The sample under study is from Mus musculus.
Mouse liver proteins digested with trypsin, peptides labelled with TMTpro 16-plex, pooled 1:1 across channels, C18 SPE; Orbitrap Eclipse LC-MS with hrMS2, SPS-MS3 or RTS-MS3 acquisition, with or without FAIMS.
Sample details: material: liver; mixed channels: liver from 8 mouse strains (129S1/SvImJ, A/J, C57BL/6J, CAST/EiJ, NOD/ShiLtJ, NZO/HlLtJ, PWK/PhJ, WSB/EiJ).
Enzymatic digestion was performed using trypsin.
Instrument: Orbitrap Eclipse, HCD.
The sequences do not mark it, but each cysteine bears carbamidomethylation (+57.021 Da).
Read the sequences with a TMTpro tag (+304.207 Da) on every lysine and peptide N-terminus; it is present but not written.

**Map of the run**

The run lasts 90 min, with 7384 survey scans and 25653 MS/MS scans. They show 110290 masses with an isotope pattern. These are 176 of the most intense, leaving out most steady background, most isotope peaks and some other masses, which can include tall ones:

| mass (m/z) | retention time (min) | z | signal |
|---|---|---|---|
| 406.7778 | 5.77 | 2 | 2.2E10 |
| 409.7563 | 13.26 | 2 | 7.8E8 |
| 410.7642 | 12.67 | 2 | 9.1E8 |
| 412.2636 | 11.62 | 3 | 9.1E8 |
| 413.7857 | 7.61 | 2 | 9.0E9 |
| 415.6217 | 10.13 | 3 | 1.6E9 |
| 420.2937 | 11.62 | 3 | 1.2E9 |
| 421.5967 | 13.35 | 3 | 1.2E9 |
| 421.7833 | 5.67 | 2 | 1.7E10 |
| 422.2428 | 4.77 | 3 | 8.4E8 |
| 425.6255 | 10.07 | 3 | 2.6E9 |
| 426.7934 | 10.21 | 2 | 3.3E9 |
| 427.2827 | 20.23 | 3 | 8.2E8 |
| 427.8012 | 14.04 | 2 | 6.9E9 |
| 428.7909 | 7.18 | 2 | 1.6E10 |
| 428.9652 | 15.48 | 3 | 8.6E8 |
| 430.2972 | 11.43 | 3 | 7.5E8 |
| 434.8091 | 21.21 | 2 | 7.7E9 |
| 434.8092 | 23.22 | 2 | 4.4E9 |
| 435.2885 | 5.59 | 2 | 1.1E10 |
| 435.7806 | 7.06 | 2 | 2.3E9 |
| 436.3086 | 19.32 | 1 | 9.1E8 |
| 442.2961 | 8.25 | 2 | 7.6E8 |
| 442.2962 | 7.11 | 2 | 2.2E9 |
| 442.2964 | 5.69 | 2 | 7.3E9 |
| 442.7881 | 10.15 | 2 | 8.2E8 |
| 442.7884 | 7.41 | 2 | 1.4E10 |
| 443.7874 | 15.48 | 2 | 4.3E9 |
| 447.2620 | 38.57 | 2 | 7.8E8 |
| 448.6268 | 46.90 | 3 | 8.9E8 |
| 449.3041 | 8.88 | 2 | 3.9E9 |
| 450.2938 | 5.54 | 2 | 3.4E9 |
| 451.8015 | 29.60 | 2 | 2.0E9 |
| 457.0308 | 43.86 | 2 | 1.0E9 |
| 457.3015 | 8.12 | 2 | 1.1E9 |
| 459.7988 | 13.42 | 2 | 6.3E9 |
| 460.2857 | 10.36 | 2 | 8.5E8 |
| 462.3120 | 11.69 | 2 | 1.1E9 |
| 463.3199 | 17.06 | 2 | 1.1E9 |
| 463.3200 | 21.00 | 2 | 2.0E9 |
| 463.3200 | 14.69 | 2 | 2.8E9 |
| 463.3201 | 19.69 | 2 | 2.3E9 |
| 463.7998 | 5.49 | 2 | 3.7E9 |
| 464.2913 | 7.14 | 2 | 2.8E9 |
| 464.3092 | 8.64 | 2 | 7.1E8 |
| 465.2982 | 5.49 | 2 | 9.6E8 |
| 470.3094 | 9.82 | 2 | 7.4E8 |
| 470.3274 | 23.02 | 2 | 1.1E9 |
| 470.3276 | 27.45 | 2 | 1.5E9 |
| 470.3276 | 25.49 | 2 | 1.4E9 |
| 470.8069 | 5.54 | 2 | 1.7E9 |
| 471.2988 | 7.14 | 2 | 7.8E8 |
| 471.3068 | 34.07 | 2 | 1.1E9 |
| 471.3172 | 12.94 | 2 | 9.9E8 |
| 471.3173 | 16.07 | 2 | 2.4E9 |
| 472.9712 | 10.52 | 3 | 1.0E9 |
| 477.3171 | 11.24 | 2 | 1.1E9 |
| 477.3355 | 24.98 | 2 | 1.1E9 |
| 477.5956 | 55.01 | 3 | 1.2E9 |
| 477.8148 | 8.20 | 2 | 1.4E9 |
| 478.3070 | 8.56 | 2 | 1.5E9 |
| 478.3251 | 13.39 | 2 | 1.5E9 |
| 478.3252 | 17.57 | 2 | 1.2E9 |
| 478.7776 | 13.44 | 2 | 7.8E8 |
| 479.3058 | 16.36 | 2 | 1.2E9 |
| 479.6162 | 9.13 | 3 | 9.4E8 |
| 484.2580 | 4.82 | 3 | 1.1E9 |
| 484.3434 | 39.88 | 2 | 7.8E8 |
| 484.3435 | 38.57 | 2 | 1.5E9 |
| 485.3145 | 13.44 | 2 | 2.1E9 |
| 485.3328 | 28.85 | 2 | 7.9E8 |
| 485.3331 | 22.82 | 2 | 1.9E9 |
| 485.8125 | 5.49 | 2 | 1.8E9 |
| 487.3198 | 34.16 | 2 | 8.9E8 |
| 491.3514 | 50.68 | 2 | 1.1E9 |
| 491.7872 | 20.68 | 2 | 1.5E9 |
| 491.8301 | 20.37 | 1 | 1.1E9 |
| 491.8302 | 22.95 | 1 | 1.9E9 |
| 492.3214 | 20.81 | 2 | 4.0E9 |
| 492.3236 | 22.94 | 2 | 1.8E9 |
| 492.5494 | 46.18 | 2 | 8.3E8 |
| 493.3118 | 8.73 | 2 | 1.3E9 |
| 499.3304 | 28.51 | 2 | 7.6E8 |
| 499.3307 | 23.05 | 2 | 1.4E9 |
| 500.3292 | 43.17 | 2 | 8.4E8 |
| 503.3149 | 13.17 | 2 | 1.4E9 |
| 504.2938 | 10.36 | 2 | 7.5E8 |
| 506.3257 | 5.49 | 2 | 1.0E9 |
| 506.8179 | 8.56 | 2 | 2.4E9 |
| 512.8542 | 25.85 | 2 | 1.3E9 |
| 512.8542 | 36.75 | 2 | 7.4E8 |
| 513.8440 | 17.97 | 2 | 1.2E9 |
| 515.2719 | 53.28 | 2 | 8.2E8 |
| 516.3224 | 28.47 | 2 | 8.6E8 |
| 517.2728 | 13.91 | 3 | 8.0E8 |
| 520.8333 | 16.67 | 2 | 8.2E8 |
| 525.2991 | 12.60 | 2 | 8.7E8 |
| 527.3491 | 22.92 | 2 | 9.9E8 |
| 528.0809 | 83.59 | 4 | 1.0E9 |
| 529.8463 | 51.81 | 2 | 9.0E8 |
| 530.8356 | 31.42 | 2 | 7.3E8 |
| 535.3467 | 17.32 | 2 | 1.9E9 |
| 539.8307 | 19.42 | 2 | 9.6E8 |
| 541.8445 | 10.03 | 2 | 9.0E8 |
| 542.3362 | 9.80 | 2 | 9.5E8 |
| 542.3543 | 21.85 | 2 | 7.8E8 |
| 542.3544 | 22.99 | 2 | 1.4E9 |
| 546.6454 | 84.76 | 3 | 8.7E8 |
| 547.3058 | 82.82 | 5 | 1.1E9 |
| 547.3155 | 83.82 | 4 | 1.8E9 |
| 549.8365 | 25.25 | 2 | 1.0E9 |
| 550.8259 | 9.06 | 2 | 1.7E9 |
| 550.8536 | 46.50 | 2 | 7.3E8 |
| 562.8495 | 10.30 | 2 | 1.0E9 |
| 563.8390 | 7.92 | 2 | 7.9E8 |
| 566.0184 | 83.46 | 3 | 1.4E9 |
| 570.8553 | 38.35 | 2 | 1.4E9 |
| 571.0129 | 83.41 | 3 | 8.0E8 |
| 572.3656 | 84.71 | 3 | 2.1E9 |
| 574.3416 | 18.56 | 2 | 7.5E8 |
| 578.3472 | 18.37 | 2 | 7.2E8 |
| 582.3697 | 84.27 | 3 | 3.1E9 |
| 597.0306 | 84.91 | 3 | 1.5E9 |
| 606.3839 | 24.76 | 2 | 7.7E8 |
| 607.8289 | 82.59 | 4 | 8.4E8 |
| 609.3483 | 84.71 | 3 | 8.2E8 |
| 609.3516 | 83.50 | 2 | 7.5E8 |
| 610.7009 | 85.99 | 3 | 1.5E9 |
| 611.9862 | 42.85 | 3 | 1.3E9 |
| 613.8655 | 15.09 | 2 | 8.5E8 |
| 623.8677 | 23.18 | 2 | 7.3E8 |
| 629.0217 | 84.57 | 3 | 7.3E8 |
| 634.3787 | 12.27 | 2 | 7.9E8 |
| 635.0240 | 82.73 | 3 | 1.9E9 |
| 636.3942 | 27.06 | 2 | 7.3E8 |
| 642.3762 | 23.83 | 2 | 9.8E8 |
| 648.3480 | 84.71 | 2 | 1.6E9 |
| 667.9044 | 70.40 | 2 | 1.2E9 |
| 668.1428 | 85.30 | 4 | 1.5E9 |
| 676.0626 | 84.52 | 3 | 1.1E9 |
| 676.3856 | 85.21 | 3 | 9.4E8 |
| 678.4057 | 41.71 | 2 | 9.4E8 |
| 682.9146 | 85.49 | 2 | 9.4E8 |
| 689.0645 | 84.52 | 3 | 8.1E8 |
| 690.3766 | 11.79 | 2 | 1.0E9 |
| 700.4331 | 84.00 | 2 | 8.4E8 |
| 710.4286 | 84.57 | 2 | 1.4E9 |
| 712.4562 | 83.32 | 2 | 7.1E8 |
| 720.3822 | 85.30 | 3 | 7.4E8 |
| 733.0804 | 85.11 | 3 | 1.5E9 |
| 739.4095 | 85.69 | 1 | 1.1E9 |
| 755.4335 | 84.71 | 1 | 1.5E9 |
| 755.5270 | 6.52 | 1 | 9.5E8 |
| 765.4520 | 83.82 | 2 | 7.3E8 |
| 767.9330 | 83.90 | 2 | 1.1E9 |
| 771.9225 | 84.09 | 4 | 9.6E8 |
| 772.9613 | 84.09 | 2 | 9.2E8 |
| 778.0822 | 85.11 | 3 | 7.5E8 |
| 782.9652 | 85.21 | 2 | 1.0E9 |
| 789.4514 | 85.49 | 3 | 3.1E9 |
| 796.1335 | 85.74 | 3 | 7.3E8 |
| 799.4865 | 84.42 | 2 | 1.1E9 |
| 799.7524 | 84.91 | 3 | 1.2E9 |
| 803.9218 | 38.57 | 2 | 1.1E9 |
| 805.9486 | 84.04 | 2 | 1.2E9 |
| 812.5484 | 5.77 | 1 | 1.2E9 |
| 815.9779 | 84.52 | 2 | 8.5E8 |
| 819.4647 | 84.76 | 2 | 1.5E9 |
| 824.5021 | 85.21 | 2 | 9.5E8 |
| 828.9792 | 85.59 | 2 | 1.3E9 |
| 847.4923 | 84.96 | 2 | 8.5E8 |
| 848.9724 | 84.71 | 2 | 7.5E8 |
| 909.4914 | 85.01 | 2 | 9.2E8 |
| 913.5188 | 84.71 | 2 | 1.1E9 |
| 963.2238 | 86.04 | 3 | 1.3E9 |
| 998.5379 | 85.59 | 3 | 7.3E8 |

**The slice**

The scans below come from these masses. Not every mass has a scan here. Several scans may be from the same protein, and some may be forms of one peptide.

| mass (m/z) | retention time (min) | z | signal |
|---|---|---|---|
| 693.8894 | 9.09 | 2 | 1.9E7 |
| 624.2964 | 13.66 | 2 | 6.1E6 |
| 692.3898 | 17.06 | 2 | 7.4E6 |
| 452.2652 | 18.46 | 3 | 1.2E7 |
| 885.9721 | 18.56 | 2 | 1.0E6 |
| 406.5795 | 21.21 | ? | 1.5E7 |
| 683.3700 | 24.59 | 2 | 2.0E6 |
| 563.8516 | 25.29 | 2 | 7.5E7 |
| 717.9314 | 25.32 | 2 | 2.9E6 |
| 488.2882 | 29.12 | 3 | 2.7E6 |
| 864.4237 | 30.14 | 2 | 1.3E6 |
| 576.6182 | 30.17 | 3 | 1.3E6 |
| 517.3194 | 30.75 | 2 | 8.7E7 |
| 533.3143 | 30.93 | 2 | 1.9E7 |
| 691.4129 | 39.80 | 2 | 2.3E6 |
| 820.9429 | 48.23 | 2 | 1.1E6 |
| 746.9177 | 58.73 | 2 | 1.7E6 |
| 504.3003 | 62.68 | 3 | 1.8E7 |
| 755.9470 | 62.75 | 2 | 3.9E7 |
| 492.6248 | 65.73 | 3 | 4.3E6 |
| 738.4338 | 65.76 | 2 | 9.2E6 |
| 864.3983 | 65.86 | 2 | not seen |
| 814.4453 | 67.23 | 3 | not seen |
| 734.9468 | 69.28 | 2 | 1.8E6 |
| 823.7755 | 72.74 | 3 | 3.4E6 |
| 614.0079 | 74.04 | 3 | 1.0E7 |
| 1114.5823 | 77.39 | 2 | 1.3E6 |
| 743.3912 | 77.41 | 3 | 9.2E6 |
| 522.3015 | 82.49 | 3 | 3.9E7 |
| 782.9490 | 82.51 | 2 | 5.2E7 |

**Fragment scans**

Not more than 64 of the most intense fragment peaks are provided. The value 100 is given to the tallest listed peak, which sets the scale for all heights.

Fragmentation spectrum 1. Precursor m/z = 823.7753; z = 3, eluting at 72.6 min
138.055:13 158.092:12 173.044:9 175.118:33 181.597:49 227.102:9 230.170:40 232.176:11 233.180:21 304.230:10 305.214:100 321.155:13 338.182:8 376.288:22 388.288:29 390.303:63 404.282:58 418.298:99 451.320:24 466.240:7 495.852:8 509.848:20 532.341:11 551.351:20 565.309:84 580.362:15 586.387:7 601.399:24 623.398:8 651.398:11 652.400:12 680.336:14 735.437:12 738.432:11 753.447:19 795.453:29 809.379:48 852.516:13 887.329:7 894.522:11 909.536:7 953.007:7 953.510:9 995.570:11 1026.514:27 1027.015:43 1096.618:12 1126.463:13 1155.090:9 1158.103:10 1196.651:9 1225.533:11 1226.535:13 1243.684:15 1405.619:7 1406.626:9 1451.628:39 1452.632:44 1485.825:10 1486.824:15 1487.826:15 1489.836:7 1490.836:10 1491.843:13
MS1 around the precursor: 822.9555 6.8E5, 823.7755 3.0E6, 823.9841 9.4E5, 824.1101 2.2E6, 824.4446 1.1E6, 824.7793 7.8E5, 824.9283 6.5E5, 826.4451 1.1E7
Putative peptide: LPAKPEVS(fo)SDEDVQYR (45%); else LPAKPEVSS(fo)DEDVQYR (45%)
These differ only in where the modification sits.
Marked peaks (first sequence):
y1: 175.118
y2: 338.182
y3: 466.240
y4: 565.309
y5: 680.336
y6: 809.379
y9: 1126.463
y10: 1225.533
y12: 1451.628
y15++: 1026.514
b1: 418.298
b3: 586.387
b4++: 509.848
b12++: 953.007
y1-NH3: 158.092
y2-NH3: 321.155
a1: 390.303
int PAK: 601.399
intact tag: 305.214
b12++ M+1: 953.510
y15++ M+1: 1027.015
y10 M+1: 1226.535
y12 M+1: 1452.632

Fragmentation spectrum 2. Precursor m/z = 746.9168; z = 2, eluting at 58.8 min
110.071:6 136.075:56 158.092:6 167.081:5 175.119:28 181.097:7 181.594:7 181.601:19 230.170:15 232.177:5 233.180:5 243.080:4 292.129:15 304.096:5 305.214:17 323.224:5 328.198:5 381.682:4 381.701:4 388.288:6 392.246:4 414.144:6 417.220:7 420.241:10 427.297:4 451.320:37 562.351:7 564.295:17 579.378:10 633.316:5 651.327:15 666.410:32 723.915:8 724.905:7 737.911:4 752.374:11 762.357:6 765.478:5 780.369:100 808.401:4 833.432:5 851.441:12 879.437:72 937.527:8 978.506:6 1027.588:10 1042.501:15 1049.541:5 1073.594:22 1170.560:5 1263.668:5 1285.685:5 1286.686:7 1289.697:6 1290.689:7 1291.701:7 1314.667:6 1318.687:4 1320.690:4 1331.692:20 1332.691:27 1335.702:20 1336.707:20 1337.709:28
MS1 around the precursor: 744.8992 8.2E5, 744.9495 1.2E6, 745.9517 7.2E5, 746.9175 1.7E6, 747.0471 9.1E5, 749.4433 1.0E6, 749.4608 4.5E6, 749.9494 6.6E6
Putative peptide: DTTAS(fo)AVAVGLR (35%); else DT(fo)TASAVAVGLR (25%); else DTT(fo)ASAVAVGLR (25%)
These differ only in where the modification sits.
Marked peaks (first sequence):
y1: 175.119
y11: 1073.594
b1: 420.241
b5: 808.401
b6: 879.437
b7: 978.506
b8: 1049.541
y1-NH3: 158.092
y3-NH3: 328.198
a1: 392.246
a6: 851.441
parent-H2O++: 737.911
intact tag: 305.214

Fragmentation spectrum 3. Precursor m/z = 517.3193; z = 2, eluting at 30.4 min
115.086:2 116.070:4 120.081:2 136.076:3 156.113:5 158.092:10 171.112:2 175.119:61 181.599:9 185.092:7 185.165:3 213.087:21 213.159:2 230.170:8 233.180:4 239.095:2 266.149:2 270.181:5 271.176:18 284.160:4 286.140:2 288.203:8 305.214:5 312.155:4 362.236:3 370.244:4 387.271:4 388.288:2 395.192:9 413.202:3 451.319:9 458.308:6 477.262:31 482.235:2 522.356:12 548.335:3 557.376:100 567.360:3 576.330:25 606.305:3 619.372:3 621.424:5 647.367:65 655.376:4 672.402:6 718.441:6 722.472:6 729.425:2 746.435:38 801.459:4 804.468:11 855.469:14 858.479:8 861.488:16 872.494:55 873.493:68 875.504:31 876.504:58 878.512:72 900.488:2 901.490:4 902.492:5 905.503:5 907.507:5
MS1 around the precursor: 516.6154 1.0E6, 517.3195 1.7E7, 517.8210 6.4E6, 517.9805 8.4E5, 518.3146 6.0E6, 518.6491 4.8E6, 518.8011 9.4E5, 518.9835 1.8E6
Putative peptide: GDVAVIR (99%)
Marked peaks:
y1: 175.119
y2: 288.203
y3: 387.271
y4: 458.308
y5: 557.376
y6: 672.402
b1: 362.236
b2: 477.262
b3: 576.330
b4: 647.367
b5: 746.435
y1-NH3: 158.092
y2-NH3: 271.176
y3-NH3: 370.244
y6-NH3: 655.376
a3: 548.335
a4: 619.372
a5: 718.441
int VA: 171.112
int VI-CO: 185.165
int VI: 213.159
int VAV: 270.181
int DVA: 286.140
intact tag: 305.214

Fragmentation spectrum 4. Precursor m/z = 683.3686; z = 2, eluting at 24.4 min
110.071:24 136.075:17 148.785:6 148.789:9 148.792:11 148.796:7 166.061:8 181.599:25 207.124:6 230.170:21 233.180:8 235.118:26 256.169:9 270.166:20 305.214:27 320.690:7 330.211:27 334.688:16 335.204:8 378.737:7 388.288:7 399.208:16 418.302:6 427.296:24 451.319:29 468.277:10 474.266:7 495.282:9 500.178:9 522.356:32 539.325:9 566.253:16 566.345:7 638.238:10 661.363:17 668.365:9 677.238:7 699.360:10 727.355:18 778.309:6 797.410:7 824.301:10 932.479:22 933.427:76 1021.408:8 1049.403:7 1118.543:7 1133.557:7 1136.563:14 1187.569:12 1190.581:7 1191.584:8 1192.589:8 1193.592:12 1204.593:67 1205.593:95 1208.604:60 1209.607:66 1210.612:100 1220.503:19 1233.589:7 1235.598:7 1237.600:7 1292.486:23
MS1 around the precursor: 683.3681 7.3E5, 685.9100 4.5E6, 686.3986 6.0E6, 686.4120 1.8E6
Putative peptide: EAAEMGK + a sodium ion in place of a proton (+21.982 Da) (site open) (40%)
Marked peaks:
y1: 451.319
y6: 932.479
b4: 727.355
a4: 699.360
intact tag: 305.214

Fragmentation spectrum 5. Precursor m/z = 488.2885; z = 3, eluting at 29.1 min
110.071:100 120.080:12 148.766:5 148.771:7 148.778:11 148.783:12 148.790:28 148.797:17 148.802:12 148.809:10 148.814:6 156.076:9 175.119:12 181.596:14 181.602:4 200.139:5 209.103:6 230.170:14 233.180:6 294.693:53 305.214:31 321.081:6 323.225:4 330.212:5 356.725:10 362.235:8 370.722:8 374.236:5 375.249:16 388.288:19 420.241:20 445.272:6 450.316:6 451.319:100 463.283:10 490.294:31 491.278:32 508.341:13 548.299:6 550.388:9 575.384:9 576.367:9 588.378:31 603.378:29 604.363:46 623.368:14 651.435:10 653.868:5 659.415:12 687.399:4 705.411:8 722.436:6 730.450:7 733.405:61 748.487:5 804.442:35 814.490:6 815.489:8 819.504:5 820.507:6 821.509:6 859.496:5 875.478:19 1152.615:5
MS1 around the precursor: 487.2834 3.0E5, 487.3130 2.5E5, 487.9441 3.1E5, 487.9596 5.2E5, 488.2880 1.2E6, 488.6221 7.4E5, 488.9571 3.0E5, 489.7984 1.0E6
Putative peptide: S(fo)ALEAAHK (90%)
Marked peaks:
y1: 451.319
y2: 588.378
y2++: 294.693
y3: 659.415
y3++: 330.212
y4: 730.450
y5: 859.496
b1: 420.241
b2: 491.278
b3: 604.363
b4: 733.405
b5: 804.442
b6: 875.478
a2: 463.283
a3: 576.367
a4: 705.411
int AH: 209.103
Imm-H: 110.071
intact tag: 305.214

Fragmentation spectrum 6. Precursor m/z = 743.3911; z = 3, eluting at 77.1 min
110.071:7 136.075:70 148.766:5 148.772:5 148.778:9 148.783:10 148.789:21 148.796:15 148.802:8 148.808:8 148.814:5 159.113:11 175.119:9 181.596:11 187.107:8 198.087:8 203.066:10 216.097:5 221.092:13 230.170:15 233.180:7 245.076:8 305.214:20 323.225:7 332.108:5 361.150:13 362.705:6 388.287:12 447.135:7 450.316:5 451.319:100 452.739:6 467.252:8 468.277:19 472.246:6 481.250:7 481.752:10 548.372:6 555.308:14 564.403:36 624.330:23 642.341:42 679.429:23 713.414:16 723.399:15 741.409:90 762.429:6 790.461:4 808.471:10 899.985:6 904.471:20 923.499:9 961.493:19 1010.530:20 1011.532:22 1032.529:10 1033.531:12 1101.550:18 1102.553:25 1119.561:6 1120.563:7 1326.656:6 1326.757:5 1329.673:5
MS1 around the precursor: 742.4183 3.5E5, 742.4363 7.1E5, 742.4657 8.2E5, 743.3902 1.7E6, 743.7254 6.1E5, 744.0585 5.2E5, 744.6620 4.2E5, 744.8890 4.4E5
Putative peptide: YSSVYGASVSDEDLK (99%)
Marked peaks:
y1: 451.319
y2: 564.403
y3: 679.429
y4: 808.471
y5: 923.499
y6: 1010.530
b1: 468.277
b2: 555.308
b3: 642.341
b4: 741.409
b5: 904.471
b6: 961.493
b7: 1032.529
b8: 1119.561
y4-H2O: 790.461
b3-H2O: 624.330
b4-H2O: 723.399
b8-H2O: 1101.550
a4: 713.414
int SV-CO: 159.113
int SV: 187.107
int GAS-H2O: 198.087
int SD: 203.066
int GAS: 216.097
int YG: 221.092
int DE: 245.076
int SDE: 332.108
int SDED: 447.135
Imm-Y: 136.075
intact tag: 305.214
y6 M+1: 1011.532
b7 M+1: 1033.531
b8 M+1: 1120.563

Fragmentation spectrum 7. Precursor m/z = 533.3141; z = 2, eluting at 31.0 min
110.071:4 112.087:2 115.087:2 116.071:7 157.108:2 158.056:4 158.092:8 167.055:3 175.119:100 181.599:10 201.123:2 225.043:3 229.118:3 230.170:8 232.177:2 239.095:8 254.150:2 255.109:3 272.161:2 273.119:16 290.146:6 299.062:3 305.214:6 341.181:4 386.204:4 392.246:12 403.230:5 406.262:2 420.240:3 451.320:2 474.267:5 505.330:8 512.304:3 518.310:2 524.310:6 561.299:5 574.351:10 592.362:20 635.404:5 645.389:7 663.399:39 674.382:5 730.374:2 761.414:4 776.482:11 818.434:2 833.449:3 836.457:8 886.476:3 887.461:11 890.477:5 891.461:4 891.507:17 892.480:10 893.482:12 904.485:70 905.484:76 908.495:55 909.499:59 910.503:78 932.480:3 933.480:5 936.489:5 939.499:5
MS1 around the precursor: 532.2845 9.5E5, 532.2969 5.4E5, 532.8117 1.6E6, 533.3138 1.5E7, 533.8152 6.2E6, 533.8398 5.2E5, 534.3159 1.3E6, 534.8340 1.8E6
Putative peptide: SLSAIDR (99%)
Marked peaks:
y1: 175.119
y2: 290.146
y3: 403.230
y4: 474.267
y5: 561.299
y6: 674.382
b1: 392.246
b2: 505.330
b3: 592.362
b4: 663.399
b5: 776.482
b6: 891.507
y1-H2O: 157.108
y1-NH3: 158.092
y2-NH3: 273.119
y3-NH3: 386.204
b3-H2O: 574.351
b4-H2O: 645.389
a4: 635.404
parent-H2O++: 524.310
int LSA-H2O: 254.150
int LSA: 272.161
Imm-R-NH3: 112.087
intact tag: 305.214

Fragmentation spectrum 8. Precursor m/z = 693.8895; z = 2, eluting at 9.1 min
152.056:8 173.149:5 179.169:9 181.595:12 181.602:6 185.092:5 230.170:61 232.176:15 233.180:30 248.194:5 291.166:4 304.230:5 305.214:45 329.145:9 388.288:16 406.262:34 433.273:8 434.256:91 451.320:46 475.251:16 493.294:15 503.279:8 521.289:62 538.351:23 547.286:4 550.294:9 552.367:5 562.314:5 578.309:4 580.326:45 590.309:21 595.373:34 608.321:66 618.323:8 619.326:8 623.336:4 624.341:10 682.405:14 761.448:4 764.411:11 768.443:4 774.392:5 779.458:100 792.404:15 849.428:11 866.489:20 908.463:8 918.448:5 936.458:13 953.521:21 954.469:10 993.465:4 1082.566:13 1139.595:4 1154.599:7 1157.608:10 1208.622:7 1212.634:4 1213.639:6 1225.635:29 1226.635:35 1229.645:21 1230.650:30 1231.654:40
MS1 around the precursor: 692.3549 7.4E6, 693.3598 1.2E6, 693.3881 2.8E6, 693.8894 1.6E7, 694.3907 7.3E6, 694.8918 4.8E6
Putative peptide: ESSPSGSK (99%)
Marked peaks:
y1: 451.320
y2: 538.351
y3: 595.373
y4: 682.405
y5: 779.458
y6: 866.489
y7: 953.521
b1: 434.256
b2: 521.289
b3: 608.321
b5: 792.404
b6: 849.428
b7: 936.458
y5-H2O: 761.448
b2-H2O: 503.279
b3-H2O: 590.309
b5-H2O: 774.392
b7-H2O: 918.448
a1: 406.262
a2: 493.294
a3: 580.326
a5: 764.411
a7: 908.463
int SP: 185.092
int SPSG: 329.145
intact tag: 305.214

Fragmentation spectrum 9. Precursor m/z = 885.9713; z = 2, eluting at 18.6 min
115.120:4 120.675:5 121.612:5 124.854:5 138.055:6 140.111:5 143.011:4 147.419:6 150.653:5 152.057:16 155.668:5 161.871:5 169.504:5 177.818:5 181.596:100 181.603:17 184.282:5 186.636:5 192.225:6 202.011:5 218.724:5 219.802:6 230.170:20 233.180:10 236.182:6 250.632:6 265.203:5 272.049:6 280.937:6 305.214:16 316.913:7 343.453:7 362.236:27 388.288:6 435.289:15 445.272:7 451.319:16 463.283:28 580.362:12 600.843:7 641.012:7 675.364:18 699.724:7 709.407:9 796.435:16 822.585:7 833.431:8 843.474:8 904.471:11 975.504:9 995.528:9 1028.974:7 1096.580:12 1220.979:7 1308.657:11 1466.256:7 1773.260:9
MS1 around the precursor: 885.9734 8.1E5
Putative peptide: GTPDTGAASEEK (99%)
Marked peaks:
y1: 451.319
y2: 580.362
y3: 709.407
y4: 796.435
y7: 995.528
y8: 1096.580
y10: 1308.657
b1: 362.236
b2: 463.283
b4: 675.364
b6: 833.431
b7: 904.471
b8: 975.504
b2-H2O: 445.272
a2: 435.289
intact tag: 305.214

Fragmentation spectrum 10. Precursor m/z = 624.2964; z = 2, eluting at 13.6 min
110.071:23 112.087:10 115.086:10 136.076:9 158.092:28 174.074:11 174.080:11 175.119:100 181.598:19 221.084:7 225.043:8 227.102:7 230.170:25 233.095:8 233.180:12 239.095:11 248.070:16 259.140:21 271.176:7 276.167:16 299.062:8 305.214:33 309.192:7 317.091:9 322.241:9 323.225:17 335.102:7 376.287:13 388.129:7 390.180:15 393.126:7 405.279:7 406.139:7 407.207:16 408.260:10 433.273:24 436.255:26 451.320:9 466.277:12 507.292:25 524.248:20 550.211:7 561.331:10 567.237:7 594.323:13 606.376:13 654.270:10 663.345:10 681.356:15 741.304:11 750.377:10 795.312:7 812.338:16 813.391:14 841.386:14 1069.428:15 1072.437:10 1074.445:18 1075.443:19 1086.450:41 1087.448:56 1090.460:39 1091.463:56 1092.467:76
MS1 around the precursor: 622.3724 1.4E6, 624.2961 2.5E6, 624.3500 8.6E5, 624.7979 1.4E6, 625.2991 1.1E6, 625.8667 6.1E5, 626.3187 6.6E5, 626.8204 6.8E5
Putative peptide: MASSCMTR (99%)
Marked peaks:
y1: 175.119
y2: 276.167
y3: 407.207
y4: 567.237
y5: 654.270
y6: 741.304
y7: 812.338
b1: 436.255
b2: 507.292
b3: 594.323
b4: 681.356
b5: 841.386
y1-NH3: 158.092
y2-NH3: 259.140
y3-NH3: 390.180
y4-NH3: 550.211
y7-NH3: 795.312
b4-H2O: 663.345
a1: 408.260
a5: 813.391
int SSC-H2O: 317.091
int SSC: 335.102
int CMT: 393.126
int ASSC: 406.139
Imm-R-NH3: 112.087
intact tag: 305.214

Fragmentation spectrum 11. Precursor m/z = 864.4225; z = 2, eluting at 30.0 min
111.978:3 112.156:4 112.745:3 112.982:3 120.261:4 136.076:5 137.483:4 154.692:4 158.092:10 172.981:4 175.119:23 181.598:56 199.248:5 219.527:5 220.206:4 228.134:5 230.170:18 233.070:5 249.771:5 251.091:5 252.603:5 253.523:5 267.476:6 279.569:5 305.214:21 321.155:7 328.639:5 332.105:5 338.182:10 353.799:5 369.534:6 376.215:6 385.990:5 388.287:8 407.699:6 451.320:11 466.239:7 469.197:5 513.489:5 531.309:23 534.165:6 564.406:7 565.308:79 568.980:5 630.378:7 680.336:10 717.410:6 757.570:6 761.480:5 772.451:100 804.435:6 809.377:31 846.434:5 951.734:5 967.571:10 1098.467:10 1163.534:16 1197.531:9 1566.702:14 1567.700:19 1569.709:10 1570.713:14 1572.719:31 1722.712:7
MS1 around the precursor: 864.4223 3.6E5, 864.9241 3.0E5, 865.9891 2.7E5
Putative peptide: PEVSSDEDVQYR (99%)
Marked peaks:
y1: 175.119
y2: 338.182
y3: 466.239
y4: 565.308
y5: 680.336
y6: 809.377
y9: 1098.467
y10: 1197.531
b2: 531.309
b3: 630.378
b4: 717.410
b5: 804.435
b8: 1163.534
y1-NH3: 158.092
y2-NH3: 321.155
int SDE: 332.105
Imm-Y: 136.076
intact tag: 305.214

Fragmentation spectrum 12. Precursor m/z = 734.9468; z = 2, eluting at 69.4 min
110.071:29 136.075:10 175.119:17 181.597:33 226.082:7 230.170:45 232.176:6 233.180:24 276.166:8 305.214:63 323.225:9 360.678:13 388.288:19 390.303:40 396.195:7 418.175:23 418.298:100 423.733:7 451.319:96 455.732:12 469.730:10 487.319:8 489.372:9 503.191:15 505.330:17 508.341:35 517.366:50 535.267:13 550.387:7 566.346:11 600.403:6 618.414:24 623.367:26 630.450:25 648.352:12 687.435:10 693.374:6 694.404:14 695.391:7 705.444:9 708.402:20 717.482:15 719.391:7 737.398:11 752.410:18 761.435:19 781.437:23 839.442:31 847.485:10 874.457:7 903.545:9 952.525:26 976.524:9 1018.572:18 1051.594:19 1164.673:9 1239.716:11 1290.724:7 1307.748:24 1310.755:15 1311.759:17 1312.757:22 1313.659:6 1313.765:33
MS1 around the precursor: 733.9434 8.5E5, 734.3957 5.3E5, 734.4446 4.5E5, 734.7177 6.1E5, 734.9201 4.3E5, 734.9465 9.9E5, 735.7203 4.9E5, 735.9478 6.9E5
Putative peptide: IVIMPCK (60%)
Marked peaks:
y1: 451.319
y3: 708.402
y4: 839.442
y5: 952.525
y6: 1051.594
b1: 418.298
b2: 517.366
b3: 630.450
b6: 1018.572
a1: 390.303
a2: 489.372
intact tag: 305.214

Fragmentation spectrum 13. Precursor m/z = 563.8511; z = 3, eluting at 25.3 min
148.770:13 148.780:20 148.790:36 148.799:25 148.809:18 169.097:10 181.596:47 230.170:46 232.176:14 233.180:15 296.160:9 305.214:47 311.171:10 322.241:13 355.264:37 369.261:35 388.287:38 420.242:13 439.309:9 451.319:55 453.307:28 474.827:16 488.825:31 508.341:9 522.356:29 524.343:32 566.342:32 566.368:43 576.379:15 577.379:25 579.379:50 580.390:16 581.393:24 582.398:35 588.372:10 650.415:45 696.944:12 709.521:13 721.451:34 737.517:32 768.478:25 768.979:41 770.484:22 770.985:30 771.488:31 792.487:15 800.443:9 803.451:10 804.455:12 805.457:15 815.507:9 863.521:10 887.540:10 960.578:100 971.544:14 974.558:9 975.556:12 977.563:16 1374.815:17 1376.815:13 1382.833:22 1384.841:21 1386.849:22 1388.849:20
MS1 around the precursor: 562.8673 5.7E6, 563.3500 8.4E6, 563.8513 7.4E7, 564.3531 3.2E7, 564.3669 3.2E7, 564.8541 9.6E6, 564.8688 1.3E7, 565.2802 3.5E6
Putative peptide: no confident match

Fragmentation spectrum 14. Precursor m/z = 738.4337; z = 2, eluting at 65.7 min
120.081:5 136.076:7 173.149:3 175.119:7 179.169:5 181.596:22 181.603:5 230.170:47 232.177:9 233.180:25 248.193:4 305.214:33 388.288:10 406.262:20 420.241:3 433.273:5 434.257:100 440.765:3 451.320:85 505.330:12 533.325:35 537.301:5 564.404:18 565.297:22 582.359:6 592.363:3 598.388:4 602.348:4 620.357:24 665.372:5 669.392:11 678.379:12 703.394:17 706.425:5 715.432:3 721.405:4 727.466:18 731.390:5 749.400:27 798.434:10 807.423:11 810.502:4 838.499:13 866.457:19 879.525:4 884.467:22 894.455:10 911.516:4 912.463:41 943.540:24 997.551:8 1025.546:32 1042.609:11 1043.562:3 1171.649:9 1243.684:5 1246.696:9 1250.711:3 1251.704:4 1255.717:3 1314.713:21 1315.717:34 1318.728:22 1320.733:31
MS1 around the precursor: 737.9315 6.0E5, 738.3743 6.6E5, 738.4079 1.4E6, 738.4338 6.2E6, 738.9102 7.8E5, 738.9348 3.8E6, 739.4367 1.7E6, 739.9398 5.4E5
Putative peptide: EVST(fo)YIK (90%)
Marked peaks:
y1: 451.320
y2: 564.404
y3: 727.466
y5: 943.540
y6: 1042.609
b1: 434.257
b2: 533.325
b3: 620.357
b4: 749.400
b5: 912.463
b6: 1025.546
y4-H2O: 838.499
y4-NH3++: 420.241
b3-H2O: 602.348
b4-H2O: 731.390
b5-H2O: 894.455
a1: 406.262
a2: 505.330
a3: 592.363
a4: 721.405
a5: 884.467
a6: 997.551
Imm-Y: 136.076
intact tag: 305.214

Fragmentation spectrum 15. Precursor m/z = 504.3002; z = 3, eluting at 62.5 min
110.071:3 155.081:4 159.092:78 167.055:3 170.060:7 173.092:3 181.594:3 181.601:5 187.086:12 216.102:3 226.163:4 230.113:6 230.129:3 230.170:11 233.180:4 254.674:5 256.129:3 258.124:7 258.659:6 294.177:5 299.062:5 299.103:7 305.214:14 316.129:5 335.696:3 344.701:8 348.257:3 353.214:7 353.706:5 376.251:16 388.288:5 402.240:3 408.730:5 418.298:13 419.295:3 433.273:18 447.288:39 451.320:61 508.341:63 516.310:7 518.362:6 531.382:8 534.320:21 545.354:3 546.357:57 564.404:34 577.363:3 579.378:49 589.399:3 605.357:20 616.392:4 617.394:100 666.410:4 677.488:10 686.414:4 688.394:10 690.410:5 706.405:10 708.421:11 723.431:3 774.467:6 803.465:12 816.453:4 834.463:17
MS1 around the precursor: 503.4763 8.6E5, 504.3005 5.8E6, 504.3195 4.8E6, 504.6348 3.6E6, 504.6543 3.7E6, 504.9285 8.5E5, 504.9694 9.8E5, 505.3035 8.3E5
Putative peptide: AAVAWEAGK (90%)
Marked peaks:
y1: 451.320
y1++: 226.163
y2: 508.341
y2++: 254.674
y3: 579.378
y4: 708.421
b1: 376.251
b2: 447.288
b3: 546.357
b4: 617.394
y4-H2O: 690.410
a1: 348.257
a2: 419.295
a3: 518.362
a4: 589.399
int AW-CO: 230.129
int AW: 258.124
int WE: 316.129
Imm-W: 159.092
intact tag: 305.214

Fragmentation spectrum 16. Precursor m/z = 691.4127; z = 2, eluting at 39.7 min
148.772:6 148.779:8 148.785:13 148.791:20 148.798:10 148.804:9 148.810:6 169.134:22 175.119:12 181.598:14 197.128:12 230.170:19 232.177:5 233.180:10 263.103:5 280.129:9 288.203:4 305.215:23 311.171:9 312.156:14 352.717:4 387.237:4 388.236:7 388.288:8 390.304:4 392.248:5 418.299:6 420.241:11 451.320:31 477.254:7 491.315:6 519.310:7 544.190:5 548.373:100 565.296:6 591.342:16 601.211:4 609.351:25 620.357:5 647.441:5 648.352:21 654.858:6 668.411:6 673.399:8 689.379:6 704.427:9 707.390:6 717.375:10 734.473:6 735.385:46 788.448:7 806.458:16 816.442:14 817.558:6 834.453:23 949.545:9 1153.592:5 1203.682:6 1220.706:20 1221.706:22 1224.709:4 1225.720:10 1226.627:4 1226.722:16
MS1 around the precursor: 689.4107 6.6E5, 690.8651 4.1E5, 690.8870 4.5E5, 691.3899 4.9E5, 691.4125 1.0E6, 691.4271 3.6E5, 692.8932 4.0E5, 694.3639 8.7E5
Putative peptide: S(fo)VESVPK (85%)
Marked peaks:
y1: 451.320
y2: 548.373
y3: 647.441
y4: 734.473
b1: 420.241
b2: 519.310
b3: 648.352
b4: 735.385
b5: 834.453
b4-H2O: 717.375
b5-H2O: 816.442
a1: 392.248
a2: 491.315
a3: 620.357
a4: 707.390
a5: 806.458
intact tag: 305.215

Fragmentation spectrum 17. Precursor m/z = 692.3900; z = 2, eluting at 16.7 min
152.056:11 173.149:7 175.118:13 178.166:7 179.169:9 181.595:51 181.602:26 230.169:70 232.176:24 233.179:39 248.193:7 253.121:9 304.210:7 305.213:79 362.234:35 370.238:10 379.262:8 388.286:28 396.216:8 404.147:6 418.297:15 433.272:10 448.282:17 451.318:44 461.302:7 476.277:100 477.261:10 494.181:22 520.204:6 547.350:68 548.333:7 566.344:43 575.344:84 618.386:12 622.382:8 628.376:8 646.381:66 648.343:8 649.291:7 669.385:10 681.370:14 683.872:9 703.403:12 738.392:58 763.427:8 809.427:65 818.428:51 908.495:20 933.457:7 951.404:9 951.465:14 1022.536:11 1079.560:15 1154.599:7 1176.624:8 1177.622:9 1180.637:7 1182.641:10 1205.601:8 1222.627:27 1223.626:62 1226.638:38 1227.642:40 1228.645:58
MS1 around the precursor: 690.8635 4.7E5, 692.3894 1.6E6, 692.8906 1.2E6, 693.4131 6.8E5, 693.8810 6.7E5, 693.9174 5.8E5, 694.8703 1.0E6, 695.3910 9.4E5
Putative peptide: GNVAGDS(fo)K (90%)
Marked peaks:
y1: 451.318
y2: 566.344
y3: 681.370
y4: 738.392
y5: 809.427
y6: 908.495
y7: 1022.536
b1: 362.234
b2: 476.277
b3: 575.344
b4: 646.381
b5: 703.403
b6: 818.428
b7: 933.457
y2-H2O: 548.333
y5-H2O++: 396.216
b4-H2O: 628.376
a2: 448.282
a3: 547.350
a4: 618.386
parent-NH3++: 683.872
intact tag: 305.213

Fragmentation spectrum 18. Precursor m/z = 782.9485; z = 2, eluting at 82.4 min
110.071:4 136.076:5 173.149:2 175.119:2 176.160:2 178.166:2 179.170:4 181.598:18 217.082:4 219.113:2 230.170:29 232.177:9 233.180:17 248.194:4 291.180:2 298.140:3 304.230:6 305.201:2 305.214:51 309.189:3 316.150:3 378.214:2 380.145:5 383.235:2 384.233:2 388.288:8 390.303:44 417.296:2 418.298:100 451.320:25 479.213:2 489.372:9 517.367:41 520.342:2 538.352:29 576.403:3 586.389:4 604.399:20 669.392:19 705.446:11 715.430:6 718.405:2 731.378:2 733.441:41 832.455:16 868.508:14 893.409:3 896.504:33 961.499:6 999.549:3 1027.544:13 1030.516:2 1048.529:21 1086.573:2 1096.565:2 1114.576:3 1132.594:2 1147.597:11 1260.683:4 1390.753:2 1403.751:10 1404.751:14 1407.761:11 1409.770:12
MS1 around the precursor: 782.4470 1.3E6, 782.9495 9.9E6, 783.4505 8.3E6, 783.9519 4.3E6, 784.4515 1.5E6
Putative peptide: LVSEYMSK (99%)
Marked peaks:
y1: 451.320
y2: 538.352
y3: 669.392
y4: 832.455
y5: 961.499
y6: 1048.529
y7: 1147.597
b1: 418.298
b2: 517.367
b3: 604.399
b4: 733.441
b5: 896.504
b6: 1027.544
b7: 1114.576
y2-H2O: 520.342
y6-H2O: 1030.516
b3-H2O: 586.389
b4-H2O: 715.430
b7-H2O: 1096.565
a1: 390.303
a2: 489.372
a3: 576.403
a4: 705.446
a5: 868.508
a6: 999.549
int SE: 217.082
int VSE-H2O: 298.140
int VSE: 316.150
int SEY: 380.145
int VSEY: 479.213
Imm-Y: 136.076
intact tag: 305.214

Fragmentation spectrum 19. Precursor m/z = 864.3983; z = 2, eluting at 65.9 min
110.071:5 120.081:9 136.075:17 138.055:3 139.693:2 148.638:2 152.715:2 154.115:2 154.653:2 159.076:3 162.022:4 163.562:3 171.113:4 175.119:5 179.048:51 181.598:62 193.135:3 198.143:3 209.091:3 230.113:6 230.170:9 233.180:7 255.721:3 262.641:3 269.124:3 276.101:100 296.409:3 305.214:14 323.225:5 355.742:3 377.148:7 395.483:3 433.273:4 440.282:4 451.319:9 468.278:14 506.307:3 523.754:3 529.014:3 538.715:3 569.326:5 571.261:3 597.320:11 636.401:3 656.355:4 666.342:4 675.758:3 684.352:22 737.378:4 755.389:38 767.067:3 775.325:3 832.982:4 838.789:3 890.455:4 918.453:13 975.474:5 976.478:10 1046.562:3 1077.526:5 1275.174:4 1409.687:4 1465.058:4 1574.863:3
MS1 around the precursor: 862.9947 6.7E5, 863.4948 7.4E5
Putative peptide: YESAYGTQFTPC (99%)
Marked peaks:
y1: 179.048
y2: 276.101
y3: 377.148
b1: 468.278
b2: 597.320
b3: 684.352
b4: 755.389
b5: 918.453
b6: 975.474
b3-H2O: 666.342
b4-H2O: 737.378
a1: 440.282
a2: 569.326
a3: 656.355
a5: 890.455
int SA: 159.076
int TQ: 230.113
Imm-F: 120.081
Imm-Y: 136.075
intact tag: 305.214

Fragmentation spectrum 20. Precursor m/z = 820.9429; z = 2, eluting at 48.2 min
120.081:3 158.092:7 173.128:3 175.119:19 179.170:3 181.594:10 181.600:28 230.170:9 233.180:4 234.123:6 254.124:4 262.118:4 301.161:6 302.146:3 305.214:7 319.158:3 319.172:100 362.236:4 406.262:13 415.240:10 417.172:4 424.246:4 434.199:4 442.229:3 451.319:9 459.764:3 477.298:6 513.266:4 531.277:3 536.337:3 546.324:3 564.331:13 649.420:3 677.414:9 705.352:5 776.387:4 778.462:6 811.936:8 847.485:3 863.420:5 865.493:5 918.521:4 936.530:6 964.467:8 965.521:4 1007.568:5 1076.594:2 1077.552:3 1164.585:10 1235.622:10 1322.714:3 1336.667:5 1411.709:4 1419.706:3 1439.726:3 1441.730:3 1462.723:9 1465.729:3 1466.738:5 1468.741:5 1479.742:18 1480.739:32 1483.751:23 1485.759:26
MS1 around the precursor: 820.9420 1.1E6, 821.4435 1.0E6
Putative peptide: TASLTSAASIDGSR (99%)
Marked peaks:
y1: 175.119
y3: 319.172
y4: 434.199
y7: 705.352
y8: 776.387
y9: 863.420
y10: 964.467
y11: 1077.552
y12: 1164.585
y13: 1235.622
b1: 406.262
b2: 477.298
b3: 564.331
b4: 677.414
b5: 778.462
b6: 865.493
b7: 936.530
b8: 1007.568
b11: 1322.714
y1-NH3: 158.092
y3-H2O: 301.161
y3-NH3: 302.146
y4-NH3: 417.172
b3-H2O: 546.324
b6-H2O: 847.485
b7-H2O: 918.521
b9-H2O: 1076.594
a3: 536.337
a4: 649.420
parent-H2O++: 811.936
intact tag: 305.214

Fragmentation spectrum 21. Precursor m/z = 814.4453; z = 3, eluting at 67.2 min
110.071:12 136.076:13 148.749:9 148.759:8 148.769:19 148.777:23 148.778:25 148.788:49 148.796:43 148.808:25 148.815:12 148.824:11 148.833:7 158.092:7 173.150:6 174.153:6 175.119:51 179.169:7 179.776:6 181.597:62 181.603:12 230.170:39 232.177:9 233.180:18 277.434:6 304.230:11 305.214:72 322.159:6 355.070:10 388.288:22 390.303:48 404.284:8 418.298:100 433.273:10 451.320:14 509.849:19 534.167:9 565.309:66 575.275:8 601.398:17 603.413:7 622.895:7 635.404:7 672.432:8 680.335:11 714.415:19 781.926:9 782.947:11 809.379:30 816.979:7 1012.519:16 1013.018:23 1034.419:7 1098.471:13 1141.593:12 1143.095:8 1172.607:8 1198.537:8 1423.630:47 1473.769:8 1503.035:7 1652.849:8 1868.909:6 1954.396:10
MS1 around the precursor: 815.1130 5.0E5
Relative to scan 11, this peptide measures about 713.48 Da heavier. Recurring here: scan 11's y1, y4, y5, y6 and y9.
Putative peptide: LPAKPEVSSDEDVQYR (99%)
Marked peaks:
y1: 175.119
y4: 565.309
y5: 680.335
y6: 809.379
y9: 1098.471
y12: 1423.630
y15++: 1012.519
b1: 418.298
b4++: 509.849
b6++: 622.895
b7++: 672.432
b10++: 816.979
y1-NH3: 158.092
a1: 390.303
int PAK: 601.398
Imm-Y: 136.076
intact tag: 305.214
y15++ M+1: 1013.018

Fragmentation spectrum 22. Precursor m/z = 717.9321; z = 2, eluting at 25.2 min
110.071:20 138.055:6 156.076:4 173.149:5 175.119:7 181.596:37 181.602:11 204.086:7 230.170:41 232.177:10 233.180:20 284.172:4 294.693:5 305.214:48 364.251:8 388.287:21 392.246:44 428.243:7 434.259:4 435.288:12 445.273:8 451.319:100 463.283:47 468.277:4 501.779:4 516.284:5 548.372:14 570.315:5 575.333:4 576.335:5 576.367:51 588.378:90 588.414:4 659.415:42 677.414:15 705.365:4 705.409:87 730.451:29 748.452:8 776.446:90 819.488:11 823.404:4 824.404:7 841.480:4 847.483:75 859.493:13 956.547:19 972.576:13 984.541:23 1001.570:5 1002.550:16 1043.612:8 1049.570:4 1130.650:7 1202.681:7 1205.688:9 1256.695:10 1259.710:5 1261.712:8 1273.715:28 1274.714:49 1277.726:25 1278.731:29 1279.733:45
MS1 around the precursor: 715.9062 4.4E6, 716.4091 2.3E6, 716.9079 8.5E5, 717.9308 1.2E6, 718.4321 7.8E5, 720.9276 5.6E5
Against scan 5, the neutral mass is about 27.99 Da lighter. Shared peaks include scan 5's y1, y2, y3, y4 and y5. Moved by the same mass: scan 5's b1 to 392.246, b2 to 463.283, b3 to 576.367, b4 to 705.409, b5 to 776.446.
Putative peptide: SALEAAHK (99%)
Marked peaks:
y1: 451.319
y2: 588.378
y3: 659.415
y4: 730.451
y5: 859.493
y6: 972.576
y7: 1043.612
b1: 392.246
b2: 463.283
b3: 576.367
b4: 705.409
b5: 776.446
b6: 847.483
b7: 984.541
y5-H2O: 841.480
b2-H2O: 445.273
a1: 364.251
a2: 435.288
a3: 548.372
a4: 677.414
a5: 748.452
a6: 819.488
a7: 956.547
Imm-H: 110.071
intact tag: 305.214

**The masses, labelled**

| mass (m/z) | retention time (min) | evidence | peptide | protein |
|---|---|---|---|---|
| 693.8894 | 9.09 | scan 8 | ESSPSGSK | Chchd3 |
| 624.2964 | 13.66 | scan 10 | MASSCMTR | Ndrg2 |
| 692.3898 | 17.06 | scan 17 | GNVAGDS(fo)K | Eef1a1 |
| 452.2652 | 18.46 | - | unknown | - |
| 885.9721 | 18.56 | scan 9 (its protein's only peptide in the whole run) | GTPDTGAASEEK | Eif5b (rests on one peptide) |
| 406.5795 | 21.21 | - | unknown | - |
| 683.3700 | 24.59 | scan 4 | EAAEMGK with a sodium ion in place of a proton (+21.982 Da) (unlocalised) (only a guess) | Eef1a1 (or a close relative), if the peptide is right |
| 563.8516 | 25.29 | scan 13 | unknown | - |
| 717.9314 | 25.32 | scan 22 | SALEAAHK | Adh5 |
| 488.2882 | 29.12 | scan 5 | S(fo)ALEAAHK | Adh5 |
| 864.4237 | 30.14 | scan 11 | PEVSSDEDVQYR | Hadha |
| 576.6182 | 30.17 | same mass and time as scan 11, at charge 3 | PEVSSDEDVQYR | Hadha |
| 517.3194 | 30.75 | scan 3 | GDVAVIR | Hadha |
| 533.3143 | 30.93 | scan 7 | SLSAIDR | Aifm1 |
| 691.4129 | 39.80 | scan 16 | S(fo)VESVPK | Adh5 |
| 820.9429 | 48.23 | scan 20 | TASLTSAASIDGSR | Ndrg2 |
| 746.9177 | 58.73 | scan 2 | DTTAS(fo)AVAVGLR (site uncertain) | Hadha |
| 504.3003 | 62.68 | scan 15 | AAVAWEAGK | - |
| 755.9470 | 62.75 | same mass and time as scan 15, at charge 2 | AAVAWEAGK | - |
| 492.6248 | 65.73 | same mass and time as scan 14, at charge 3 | EVST(fo)YIK | Eef1a1 |
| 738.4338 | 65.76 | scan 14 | EVST(fo)YIK | Eef1a1 |
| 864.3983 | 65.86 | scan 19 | YESAYGTQFTPC | Hadha |
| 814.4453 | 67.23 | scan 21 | LPAKPEVSSDEDVQYR | Hadha |
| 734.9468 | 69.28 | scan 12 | IVIMPCK (uncertain) | Rev3l, if the peptide is right |
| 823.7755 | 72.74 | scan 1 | LPAKPEVS(fo)SDEDVQYR (site uncertain) | Hadha |
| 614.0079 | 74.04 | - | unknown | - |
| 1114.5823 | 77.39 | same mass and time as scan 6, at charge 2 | YSSVYGASVSDEDLK | Chchd3 |
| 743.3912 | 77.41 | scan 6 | YSSVYGASVSDEDLK | Chchd3 |
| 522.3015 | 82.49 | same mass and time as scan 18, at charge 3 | LVSEYMSK | Adh5 |
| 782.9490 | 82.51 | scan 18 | LVSEYMSK | Adh5 |

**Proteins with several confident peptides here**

- Scans 1, 2, 3, 11, 19 and 21: 5 peptides of Trifunctional enzyme subunit alpha, mitochondrial (Hadha, Q8BMS1). These scans cover residues 47-53, 520-531, 661-676 and 736-747 of its 763 residues.
- Scans 5, 16, 18 and 22: 3 peptides of Alcohol dehydrogenase class-3 (Adh5, P28474). These scans cover residues 277-284 and 324-338 of its 374 residues.
- Scans 6 and 8: 2 peptides of MICOS complex subunit Mic19 (Chchd3, Q9CRB9). These scans cover residues 38-45 and 49-63 of its 227 residues.
- Scans 10 and 20: 2 peptides of Protein NDRG2 (Ndrg2, Q9QYG0). These scans cover residues 317-324 and 330-343 of its 371 residues.
- Scans 14 and 17: 2 peptides of Elongation factor 1-alpha 1 (Eef1a1, P10126). These scans cover residues 173-179 and 323-330 of its 462 residues. Scan 4 may belong here too.